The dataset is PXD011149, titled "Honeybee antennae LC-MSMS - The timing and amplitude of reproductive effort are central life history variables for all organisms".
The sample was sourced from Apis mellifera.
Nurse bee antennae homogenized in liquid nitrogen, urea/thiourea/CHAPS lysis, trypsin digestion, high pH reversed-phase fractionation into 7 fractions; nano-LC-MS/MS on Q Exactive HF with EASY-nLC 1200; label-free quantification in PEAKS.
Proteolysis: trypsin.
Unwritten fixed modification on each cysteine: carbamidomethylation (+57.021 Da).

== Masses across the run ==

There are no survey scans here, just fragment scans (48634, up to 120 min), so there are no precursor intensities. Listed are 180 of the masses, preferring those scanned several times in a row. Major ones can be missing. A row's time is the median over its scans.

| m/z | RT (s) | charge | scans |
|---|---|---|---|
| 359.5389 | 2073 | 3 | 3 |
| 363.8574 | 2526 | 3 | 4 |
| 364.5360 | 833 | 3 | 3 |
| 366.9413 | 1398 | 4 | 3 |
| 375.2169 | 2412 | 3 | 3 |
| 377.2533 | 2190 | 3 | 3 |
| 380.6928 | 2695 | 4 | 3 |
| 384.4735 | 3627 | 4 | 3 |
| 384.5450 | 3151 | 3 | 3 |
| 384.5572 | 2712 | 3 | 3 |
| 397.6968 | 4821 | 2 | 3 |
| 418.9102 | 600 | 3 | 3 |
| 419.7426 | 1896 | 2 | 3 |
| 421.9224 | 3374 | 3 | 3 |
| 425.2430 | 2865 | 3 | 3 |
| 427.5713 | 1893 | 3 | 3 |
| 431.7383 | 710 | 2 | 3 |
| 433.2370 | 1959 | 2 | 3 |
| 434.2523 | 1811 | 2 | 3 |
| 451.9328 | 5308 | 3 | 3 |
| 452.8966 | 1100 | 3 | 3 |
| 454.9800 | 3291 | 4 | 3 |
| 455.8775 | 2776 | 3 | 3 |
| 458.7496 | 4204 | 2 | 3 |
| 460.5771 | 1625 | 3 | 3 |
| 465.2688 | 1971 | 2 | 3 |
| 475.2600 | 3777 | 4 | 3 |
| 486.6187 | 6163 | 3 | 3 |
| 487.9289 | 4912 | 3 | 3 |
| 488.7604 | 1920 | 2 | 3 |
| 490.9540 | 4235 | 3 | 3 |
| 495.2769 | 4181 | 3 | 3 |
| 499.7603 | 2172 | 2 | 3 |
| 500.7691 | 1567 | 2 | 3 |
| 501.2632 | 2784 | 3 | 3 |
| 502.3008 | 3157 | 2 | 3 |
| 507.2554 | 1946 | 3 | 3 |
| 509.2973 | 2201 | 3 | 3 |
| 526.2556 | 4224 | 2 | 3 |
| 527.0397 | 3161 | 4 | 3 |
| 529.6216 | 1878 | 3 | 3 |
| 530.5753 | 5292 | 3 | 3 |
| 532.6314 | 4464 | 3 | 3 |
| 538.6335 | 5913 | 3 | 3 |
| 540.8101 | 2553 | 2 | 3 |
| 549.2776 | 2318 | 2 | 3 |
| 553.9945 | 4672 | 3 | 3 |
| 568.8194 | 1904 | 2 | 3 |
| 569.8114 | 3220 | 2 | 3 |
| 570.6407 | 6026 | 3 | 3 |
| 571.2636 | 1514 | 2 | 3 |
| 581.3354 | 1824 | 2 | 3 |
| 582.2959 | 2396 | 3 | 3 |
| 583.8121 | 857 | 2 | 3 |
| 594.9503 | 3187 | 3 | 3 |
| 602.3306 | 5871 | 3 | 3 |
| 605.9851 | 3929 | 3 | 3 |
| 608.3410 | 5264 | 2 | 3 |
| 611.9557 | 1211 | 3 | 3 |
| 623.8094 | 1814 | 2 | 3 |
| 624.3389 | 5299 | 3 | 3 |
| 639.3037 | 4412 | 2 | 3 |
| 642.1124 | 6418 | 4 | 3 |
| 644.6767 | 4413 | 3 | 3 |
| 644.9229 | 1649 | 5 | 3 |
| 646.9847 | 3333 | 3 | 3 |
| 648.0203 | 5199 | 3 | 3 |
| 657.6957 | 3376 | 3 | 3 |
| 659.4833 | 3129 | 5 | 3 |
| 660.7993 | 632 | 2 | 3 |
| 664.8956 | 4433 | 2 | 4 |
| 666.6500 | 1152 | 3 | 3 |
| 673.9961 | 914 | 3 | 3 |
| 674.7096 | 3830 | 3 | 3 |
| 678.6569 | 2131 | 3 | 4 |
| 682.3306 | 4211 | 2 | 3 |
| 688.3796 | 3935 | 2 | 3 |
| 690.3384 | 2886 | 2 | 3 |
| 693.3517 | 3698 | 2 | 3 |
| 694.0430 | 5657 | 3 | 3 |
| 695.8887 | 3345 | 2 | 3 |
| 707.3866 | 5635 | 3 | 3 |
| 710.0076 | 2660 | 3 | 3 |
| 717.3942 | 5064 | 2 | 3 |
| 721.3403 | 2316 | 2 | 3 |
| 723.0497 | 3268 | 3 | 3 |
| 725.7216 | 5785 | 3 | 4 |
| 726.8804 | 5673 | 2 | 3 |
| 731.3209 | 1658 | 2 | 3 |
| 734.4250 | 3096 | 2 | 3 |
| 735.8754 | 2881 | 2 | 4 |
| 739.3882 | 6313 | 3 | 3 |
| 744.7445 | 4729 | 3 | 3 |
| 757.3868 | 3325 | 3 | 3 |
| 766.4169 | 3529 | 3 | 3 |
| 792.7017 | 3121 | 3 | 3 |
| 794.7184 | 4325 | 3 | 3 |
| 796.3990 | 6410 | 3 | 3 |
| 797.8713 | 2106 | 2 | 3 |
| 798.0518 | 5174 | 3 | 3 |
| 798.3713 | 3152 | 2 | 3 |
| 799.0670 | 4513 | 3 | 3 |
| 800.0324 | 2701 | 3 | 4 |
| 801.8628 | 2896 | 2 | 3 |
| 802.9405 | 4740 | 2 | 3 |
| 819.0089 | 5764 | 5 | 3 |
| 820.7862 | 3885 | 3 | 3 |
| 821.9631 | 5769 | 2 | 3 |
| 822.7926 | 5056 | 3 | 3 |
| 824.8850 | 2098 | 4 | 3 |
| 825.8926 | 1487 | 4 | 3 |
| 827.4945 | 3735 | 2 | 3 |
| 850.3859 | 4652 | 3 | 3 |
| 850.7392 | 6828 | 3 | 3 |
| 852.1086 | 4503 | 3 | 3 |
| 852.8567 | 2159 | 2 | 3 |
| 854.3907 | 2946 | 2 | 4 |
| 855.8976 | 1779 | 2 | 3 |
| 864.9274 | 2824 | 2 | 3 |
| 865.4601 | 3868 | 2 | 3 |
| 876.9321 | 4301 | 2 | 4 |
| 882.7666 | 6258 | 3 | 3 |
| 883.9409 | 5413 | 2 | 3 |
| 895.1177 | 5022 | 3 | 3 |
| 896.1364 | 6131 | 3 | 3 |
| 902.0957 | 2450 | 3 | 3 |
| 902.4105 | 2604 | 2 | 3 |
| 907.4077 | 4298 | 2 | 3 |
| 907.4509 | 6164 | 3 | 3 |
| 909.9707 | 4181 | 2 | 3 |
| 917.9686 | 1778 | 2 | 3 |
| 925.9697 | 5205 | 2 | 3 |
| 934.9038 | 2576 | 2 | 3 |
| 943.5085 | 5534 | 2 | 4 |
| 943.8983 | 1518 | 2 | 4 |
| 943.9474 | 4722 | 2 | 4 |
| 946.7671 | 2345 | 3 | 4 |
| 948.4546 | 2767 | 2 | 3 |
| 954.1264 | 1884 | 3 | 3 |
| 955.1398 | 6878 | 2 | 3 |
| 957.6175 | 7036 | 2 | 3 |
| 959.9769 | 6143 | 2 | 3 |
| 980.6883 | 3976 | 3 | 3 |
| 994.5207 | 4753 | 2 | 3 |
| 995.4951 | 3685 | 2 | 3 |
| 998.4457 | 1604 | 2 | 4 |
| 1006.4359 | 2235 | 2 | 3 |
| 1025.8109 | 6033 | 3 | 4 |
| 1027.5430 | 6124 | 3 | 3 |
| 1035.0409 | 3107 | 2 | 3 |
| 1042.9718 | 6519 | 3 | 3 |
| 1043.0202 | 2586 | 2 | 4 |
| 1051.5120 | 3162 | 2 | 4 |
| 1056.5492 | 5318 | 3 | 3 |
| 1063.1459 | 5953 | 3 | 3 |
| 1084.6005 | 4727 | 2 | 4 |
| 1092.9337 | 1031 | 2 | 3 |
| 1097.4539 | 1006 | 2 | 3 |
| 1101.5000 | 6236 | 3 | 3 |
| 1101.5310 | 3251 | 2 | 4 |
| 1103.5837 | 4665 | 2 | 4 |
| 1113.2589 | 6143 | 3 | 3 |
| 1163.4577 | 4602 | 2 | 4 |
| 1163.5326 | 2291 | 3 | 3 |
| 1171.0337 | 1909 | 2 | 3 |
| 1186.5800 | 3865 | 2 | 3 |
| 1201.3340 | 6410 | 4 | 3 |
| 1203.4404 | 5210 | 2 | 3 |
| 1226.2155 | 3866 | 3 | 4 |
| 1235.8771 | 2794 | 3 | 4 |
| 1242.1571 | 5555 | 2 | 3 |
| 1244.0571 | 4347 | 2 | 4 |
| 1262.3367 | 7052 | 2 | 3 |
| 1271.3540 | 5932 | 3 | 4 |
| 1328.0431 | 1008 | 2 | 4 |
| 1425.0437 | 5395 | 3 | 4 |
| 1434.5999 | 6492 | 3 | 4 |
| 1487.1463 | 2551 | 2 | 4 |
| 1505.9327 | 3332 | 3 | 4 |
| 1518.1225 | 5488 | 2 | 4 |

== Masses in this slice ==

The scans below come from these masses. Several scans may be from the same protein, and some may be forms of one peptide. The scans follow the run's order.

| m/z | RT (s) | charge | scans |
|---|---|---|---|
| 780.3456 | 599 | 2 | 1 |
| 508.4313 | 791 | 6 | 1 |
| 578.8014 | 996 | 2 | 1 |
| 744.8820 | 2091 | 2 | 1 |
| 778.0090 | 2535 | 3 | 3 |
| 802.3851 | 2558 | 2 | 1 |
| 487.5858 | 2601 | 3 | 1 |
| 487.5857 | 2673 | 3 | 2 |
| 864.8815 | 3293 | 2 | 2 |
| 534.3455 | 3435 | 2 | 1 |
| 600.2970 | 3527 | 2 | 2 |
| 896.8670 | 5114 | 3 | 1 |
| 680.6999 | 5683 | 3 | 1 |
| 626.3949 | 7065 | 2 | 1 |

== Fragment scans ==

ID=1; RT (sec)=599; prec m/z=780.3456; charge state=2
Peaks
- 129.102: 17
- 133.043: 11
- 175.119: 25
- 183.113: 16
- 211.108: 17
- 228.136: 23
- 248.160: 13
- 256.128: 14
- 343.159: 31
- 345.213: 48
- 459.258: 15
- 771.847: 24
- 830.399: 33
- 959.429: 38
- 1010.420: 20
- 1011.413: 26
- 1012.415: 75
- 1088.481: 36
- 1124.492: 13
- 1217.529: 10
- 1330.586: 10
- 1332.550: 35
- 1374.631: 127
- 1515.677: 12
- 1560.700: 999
Possible peptides:
  LNDEEEEQNNPTK: 0.99
Fragment annotation: 345.213 y3+ | 959.429 y8+ | 1088.481 y9+ | 1332.550 y11+ | 830.399 y7+ | 343.159 b3+ | 228.136 b2+ | 211.108 b2-NH3+ | 129.102 y1-H2O+ | 459.258 y4+ | 248.160 y2+ | 1217.529 y10+

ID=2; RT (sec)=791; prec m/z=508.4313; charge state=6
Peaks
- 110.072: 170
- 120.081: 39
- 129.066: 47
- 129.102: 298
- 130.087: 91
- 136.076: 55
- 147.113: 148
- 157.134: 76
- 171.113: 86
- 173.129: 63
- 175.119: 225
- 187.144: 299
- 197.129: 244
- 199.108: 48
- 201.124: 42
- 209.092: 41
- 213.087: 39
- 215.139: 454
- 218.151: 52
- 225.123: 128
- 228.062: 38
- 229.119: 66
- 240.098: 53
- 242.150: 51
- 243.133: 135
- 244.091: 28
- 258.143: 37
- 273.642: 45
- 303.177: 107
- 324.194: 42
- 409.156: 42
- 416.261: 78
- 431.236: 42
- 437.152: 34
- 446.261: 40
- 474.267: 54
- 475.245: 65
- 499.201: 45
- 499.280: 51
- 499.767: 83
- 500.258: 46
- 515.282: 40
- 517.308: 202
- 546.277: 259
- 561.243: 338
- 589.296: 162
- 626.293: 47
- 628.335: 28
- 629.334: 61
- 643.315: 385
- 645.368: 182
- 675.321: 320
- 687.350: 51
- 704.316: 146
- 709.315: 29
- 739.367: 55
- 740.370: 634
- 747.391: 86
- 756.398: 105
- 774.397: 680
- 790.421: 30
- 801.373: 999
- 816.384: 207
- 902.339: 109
Possible peptides: unassigned

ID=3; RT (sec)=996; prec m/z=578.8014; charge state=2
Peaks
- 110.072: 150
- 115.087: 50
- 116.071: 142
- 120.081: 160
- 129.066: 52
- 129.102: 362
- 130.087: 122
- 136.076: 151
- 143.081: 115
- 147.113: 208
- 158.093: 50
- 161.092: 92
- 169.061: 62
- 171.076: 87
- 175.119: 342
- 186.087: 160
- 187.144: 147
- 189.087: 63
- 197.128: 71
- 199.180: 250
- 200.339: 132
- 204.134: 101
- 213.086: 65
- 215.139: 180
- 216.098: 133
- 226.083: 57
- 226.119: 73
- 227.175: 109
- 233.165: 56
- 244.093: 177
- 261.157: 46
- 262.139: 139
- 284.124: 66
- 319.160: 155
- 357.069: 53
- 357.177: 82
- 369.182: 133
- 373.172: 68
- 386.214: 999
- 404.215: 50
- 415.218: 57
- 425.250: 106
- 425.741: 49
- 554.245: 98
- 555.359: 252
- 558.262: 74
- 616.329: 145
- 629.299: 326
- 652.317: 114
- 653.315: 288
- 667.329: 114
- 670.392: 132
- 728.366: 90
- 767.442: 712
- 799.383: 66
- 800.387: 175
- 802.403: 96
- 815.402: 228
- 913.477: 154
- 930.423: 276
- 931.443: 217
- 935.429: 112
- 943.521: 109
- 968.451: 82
Possible peptides:
  ILDSVAGDPNR: 0.99
Fragment annotation: 386.214 y3+ | 175.119 y1+ | 629.299 y6+ | 930.423 y9+ | 199.180 a2+ | 815.402 y8+ | 244.093 internal AGD | 227.175 b2+ | 728.366 y7+ | 558.262 y5+ | 373.172 internal DSVA | 415.218 internal LDSV | 158.093 y1-NH3+

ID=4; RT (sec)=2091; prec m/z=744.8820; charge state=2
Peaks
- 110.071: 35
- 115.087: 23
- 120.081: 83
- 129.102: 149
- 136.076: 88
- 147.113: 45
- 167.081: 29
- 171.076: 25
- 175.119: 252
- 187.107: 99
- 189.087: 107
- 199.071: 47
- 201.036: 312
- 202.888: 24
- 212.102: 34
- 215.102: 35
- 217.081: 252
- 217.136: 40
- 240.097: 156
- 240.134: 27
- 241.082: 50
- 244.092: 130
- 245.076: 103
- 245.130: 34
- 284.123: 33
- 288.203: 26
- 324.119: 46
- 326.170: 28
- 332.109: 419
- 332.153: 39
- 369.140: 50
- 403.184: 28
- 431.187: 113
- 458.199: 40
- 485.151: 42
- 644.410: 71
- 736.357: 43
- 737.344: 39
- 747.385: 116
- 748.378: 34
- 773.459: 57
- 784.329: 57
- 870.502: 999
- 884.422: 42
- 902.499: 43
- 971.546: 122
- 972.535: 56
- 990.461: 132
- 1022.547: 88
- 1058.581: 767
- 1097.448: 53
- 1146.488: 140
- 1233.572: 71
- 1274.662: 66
Possible peptides:
  SEDVSTPEVLTGVR: 0.99
Fragment annotation: 870.502 y8+ | 1058.581 y10+ | 332.109 b3+ | 175.119 y1+ | 217.081 b2+ | 971.546 y9+ | 189.087 a2+ | 245.076 internal ED | 187.107 internal VS | 644.410 y6+ | 773.459 y7+ | 199.071 b2-H2O+ | 736.357 prec-NH3++ | 215.102 internal DV | 326.170 internal PEV | 403.184 internal DVST

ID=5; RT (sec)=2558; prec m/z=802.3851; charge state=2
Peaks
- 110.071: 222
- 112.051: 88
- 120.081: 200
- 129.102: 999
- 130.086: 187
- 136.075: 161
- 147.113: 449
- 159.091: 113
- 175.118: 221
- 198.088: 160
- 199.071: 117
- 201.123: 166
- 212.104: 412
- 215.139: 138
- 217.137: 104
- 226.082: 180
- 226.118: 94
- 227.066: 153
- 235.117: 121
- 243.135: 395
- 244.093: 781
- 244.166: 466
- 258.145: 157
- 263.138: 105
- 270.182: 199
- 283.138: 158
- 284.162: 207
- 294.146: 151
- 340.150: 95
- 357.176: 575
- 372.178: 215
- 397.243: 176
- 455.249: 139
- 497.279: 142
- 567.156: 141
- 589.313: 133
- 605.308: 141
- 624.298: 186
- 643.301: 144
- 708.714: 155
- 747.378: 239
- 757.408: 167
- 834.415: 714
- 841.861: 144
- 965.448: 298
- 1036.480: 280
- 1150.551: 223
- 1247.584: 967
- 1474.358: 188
Possible peptides:
  QDLPNAMSAAELTDK: 0.99
Fragment annotation: 129.102 y1-H2O+ | 1247.584 y12+ | 244.093 b2+ | 834.415 y8+ | 357.176 b3+ | 147.113 y1+ | 212.104 internal PN | 243.135 internal EL | 965.448 y9+ | 1036.480 y10+ | 747.378 y7+ | 1150.551 y11+ | 130.086 y1-NH3+ | 624.298 y12++ | 226.082 b2-H2O+ | 283.138 internal PNA | 227.066 b2-NH3+ | 605.308 y5+ | 215.139 internal LT | 340.150 b3-NH3+

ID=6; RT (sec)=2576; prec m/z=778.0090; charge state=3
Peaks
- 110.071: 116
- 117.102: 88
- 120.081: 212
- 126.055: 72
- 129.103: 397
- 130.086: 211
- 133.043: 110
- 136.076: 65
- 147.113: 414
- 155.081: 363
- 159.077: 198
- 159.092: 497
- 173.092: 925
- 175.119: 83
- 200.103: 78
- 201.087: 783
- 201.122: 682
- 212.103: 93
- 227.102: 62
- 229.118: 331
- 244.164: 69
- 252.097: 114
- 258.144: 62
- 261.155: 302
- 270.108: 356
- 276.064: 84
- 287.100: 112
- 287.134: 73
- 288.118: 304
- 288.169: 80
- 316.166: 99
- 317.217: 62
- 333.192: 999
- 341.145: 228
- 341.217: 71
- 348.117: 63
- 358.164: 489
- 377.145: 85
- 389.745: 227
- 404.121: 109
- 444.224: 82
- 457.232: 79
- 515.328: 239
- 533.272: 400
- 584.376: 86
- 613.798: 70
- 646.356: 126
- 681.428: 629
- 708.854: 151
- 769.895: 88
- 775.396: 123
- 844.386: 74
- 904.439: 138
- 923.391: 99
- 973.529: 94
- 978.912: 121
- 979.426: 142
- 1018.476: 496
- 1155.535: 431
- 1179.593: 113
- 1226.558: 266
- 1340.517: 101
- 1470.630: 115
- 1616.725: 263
Possible peptides:
  AESAQNDFNEAHNEEIAEWK: 0.99
Fragment annotation: 333.192 y2+ | 173.092 a2+ | 201.087 b2+ | 159.092 imm(W) | 1018.476 y8+ | 1155.535 y9+ | 147.113 y1+ | 533.272 y4+ | 129.103 y1-H2O+ | 270.108 b3-H2O+ | 288.118 b3+ | 1226.558 y10+ | 1616.725 y13+ | 341.145 b4-H2O+ | 120.081 imm(F) | 130.086 y1-NH3+ | 159.077 internal SA | 904.439 y7+ | 646.356 y5+ | 775.396 y6+ | 978.912 y16-NH3++ | 110.071 imm(H) | 316.166 y2-NH3+ | 923.391 y15++ | 377.145 internal NDF | 444.224 y3-H2O+ | 200.103 internal AQ | 287.134 internal SAQ | 613.798 y10++

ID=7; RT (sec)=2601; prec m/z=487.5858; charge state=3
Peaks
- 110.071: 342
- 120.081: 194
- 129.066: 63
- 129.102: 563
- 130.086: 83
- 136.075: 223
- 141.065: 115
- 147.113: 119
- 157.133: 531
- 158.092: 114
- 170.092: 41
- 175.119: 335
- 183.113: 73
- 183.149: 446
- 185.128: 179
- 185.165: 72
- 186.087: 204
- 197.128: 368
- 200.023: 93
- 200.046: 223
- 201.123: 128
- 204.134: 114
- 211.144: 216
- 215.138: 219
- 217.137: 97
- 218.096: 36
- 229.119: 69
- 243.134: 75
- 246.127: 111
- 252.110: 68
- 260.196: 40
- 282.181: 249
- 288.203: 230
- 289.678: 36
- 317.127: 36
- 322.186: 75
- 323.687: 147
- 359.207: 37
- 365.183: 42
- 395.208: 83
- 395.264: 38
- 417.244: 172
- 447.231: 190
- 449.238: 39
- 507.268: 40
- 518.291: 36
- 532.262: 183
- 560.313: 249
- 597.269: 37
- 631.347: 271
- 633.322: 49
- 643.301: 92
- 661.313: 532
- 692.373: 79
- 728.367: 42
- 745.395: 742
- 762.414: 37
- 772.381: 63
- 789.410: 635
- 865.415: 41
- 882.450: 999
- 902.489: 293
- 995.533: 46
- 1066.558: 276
Possible peptides:
  ELANMLKEDELR: 0.99
Fragment annotation: 789.410 y6+ | 661.313 y5+ | 175.119 y1+ | 902.489 y7+ | 288.203 y2+ | 215.138 a2+ | 417.244 y3+ | 158.092 y1-NH3+ | 643.301 y5-H2O+ | 395.208 y6++ | 243.134 b2+ | 772.381 y6-NH3+ | 317.127 internal ANM

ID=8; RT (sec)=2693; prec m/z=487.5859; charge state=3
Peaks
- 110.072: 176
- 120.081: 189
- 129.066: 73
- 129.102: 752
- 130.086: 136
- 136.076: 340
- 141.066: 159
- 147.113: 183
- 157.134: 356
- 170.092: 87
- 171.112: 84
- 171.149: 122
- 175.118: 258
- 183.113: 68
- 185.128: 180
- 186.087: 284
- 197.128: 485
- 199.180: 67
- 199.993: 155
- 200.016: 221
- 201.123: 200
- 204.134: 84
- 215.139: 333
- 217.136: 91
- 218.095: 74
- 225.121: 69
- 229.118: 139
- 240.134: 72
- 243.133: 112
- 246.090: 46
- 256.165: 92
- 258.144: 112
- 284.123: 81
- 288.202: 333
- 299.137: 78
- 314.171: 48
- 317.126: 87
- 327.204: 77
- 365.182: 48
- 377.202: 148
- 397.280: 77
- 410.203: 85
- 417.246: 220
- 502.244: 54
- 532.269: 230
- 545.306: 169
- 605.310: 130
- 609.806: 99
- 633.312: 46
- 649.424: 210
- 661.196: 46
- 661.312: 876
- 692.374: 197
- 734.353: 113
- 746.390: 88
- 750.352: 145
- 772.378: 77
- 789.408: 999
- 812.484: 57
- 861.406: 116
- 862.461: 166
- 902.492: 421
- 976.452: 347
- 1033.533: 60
The same precursor as scan 7, but 2 min later. Recurring here: that scan's b2+, y1+, y2+, y3+, y5+, y6+ and y7+.
Possible peptides:
  ELANMLKEDELR: 0.99
Fragment annotation: 789.408 y6+ | 661.312 y5+ | 902.492 y7+ | 215.139 a2+ | 288.202 y2+ | 175.118 y1+ | 532.269 y4+ | 417.246 y3+ | 243.133 b2+ | 609.806 y10++ | 317.126 internal ANM | 410.203 b4-H2O+ | 772.378 y6-NH3+ | 225.121 b2-H2O+ | 1033.533 y8+ | 314.171 b3+

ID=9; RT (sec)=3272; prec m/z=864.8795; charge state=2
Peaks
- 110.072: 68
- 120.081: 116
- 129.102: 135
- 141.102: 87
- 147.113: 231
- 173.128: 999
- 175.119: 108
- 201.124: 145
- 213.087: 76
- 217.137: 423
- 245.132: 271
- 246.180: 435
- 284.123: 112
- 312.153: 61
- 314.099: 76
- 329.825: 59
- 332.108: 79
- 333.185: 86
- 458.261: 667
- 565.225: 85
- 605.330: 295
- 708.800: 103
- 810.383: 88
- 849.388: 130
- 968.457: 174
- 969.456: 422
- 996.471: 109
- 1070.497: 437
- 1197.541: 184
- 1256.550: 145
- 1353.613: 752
Possible peptides:
  SIDDTSNFDEFPDVK: 0.90
Fragment annotation: 173.128 a2+ | 458.261 y4+ | 246.180 y2+ | 605.330 y5+ | 147.113 y1+ | 1197.541 y10+ | 201.124 b2+ | 129.102 y1-H2O+ | 849.388 y7+ | 120.081 imm(F) | 996.471 y8+ | 332.108 internal DDT | 213.087 internal PD | 314.099 internal DDT-H2O | 312.153 internal PDV

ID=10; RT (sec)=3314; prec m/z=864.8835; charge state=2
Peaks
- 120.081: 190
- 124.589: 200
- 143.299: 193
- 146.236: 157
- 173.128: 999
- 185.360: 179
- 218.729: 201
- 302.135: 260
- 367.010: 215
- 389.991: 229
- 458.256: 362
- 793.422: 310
Possible peptides:
  SIDDTSNFDEFPDVK: 0.60
Fragment annotation: 173.128 a2+ | 458.256 y4+ | 120.081 imm(F)

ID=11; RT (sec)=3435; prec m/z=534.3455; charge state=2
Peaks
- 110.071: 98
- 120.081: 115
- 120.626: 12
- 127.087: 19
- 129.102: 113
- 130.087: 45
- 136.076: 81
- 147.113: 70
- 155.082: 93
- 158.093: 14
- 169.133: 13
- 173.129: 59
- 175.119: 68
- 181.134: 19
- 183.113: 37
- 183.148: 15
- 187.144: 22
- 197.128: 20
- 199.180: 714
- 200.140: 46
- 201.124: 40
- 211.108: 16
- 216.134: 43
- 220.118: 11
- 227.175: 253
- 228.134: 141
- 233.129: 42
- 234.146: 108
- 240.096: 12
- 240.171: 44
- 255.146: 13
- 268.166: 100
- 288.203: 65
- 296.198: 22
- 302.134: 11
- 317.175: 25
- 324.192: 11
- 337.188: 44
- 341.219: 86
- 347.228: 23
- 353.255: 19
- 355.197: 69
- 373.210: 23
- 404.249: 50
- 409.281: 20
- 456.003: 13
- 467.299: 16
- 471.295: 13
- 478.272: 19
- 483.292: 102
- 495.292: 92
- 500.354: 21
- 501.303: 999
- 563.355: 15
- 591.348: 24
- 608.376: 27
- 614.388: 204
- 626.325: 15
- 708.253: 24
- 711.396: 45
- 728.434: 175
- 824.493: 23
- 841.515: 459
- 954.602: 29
Possible peptides:
  IILNLPGISK: 0.99
Fragment annotation: 501.303 y5+ | 199.180 a2+ | 841.515 y8+ | 227.175 b2+ | 614.388 y6+ | 728.434 y7+ | 228.134 internal LN | 129.102 y1-H2O+ | 234.146 y2+ | 483.292 y5-H2O+ | 268.166 internal LPG | 155.082 internal PG | 341.219 internal ILN | 147.113 y1+ | 355.197 internal PGIS | 173.129 internal IS-CO | 404.249 y4+ | 200.140 internal LN-CO | 130.087 y1-NH3+ | 711.396 y7-NH3+ | 216.134 y2-H2O+ | 201.124 internal IS | 183.113 internal IS-H2O | 954.602 y9+ | 347.228 y3+ | 824.493 y8-NH3+ | 127.087 internal PG-CO

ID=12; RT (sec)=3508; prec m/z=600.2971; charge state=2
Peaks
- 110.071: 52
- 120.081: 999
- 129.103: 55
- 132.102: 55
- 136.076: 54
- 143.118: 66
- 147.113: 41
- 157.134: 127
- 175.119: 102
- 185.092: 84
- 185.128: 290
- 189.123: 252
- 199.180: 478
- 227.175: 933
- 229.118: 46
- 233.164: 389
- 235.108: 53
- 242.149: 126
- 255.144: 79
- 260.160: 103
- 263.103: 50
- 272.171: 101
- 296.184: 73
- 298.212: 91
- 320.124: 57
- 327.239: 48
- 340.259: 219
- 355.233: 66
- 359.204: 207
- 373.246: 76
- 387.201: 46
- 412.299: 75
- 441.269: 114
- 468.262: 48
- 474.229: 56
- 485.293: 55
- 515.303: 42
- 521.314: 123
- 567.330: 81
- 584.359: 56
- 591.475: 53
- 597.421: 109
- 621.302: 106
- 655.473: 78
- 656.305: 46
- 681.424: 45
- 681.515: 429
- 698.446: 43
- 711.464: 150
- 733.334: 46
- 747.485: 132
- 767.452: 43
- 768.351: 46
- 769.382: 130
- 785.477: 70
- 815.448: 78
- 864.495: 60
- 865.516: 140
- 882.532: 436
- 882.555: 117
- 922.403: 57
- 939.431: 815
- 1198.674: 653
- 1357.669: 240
Possible peptides:
  FIGNFFDSPR: 0.99
Fragment annotation: 120.081 imm(F) | 939.431 y8+ | 233.164 a2+ | 359.204 y3+ | 621.302 y5+ | 175.119 y1+ | 272.171 y2+ | 255.144 y2-NH3+ | 922.403 y8-NH3+ | 474.229 y4+

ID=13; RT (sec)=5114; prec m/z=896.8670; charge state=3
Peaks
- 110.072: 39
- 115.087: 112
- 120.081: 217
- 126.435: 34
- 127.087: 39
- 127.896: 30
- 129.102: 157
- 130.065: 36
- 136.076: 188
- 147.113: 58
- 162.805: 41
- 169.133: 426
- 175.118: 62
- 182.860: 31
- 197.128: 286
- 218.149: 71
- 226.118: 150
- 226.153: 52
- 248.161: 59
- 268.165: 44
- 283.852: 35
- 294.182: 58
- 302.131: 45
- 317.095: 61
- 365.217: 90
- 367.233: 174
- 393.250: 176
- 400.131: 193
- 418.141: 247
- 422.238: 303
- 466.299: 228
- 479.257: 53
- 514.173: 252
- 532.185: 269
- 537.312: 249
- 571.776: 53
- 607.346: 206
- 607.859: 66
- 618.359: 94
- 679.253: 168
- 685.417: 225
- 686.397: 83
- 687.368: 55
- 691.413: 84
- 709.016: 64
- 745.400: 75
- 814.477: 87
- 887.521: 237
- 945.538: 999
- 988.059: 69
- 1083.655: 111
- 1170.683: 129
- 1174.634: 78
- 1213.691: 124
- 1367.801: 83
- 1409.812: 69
Possible peptides: no peptide assigned

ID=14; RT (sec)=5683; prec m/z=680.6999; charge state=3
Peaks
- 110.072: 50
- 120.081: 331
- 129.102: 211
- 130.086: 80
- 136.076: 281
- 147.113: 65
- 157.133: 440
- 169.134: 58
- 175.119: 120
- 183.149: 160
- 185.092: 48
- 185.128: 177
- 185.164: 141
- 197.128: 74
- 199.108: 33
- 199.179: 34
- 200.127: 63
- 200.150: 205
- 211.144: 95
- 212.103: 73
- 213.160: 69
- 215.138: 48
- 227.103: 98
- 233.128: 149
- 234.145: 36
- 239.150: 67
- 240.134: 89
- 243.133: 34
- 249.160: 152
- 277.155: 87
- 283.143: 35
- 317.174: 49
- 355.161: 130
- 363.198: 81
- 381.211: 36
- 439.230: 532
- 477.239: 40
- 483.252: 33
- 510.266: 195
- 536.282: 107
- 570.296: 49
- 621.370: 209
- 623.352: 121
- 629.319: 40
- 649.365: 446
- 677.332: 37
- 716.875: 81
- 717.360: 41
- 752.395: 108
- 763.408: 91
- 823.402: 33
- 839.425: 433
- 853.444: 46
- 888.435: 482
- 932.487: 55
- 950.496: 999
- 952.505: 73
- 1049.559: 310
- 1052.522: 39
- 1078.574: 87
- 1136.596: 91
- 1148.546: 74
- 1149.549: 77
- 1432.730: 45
Possible peptides:
  AILYFPEQKPPLFDFSK: 0.99
Fragment annotation: 950.496 y8+ | 157.133 a2+ | 120.081 imm(F) | 136.076 imm(Y) | 129.102 y1-H2O+ | 185.128 b2+ | 355.161 internal PEQ | 363.198 y3-H2O+ | 716.875 y12++ | 130.086 y1-NH3+ | 147.113 y1+ | 932.487 y8-H2O+ | 853.444 y7+ | 1432.730 y12+ | 717.360 internal PPLFDF | 381.211 y3+ | 234.145 y2+ | 483.252 internal PEQK
Likely co-fragmented peptide: LVTEEGFQSPLSEIFSTR (3+, m/z 680.68): 175.119 y1+ | 213.160 b2+ | 510.266 y4+ | 623.352 y5+ | 752.395 y6+ | 839.425 y7+ | 952.505 y8+ | 1049.559 y9+ | 1136.596 y10+

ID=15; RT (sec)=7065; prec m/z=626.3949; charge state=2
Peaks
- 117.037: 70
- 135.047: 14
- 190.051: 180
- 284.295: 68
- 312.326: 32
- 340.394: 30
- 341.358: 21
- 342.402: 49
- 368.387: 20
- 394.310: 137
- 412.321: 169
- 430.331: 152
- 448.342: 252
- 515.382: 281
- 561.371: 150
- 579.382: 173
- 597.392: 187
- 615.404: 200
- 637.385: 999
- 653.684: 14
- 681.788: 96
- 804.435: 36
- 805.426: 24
Possible peptides: unassigned

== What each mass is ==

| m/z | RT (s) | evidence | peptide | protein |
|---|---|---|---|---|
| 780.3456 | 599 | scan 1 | LNDEEEEQNNPTK | Cytosolic purine 5'-nucleotidase isoform X1 (A0A7M7SRS6) |
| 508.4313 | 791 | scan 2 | unassigned | - |
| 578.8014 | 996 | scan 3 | ILDSVAGDPNR | Vesicle transport protein GOT1B (A0A7M7R693) |
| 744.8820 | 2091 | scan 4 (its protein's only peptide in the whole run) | SEDVSTPEVLTGVR | Uncharacterized protein LOC552731 isoform X1 (A0A7M7L8T3) (rests on one peptide) |
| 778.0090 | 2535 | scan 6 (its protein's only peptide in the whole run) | AESAQNDFNEAHNEEIAEWK | Endoplasmic reticulum transmembrane protein (A0A7M7LLY4) (rests on one peptide) |
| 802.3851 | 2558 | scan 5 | QDLPNAMSAAELTDK | ADP-ribosylation factor (A0A7M7GW59) |
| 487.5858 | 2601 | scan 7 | ELANMLKEDELR | ADP-ribosylation factor (A0A7M7GW59) |
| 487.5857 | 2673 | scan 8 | ELANMLKEDELR | ADP-ribosylation factor (A0A7M7GW59) |
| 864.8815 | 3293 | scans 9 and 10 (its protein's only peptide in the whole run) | SIDDTSNFDEFPDVK | non-specific serine/threonine protein kinase (A0A7M7L751) (rests on one peptide) |
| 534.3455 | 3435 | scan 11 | IILNLPGISK | Vesicle transport protein GOT1B (A0A7M7R693) |
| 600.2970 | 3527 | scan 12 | FIGNFFDSPR | Heat shock protein 75 kDa, mitochondrial (A0A7M7RA97) |
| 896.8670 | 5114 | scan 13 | unassigned | - |
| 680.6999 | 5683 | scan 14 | AILYFPEQKPPLFDFSK | Heat shock protein 75 kDa, mitochondrial (A0A7M7RA97) |
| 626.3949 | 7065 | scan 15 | unassigned | - |

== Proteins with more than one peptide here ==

- Scans 3 and 11: 2 peptides of Vesicle transport protein GOT1B (412806, A0A7M7R693). These scans cover residues 117-137 of its 140 residues.
- Scans 5, 7 and 8: 2 peptides of ADP-ribosylation factor (410306, A0A7M7GW59). These scans cover residues 106-117 and 128-142 of its 180 residues.
- Scans 12 and 14: 2 peptides of Heat shock protein 75 kDa, mitochondrial (LOC550968, A0A7M7RA97). These scans cover residues 313-322 and 337-353 of its 693 residues.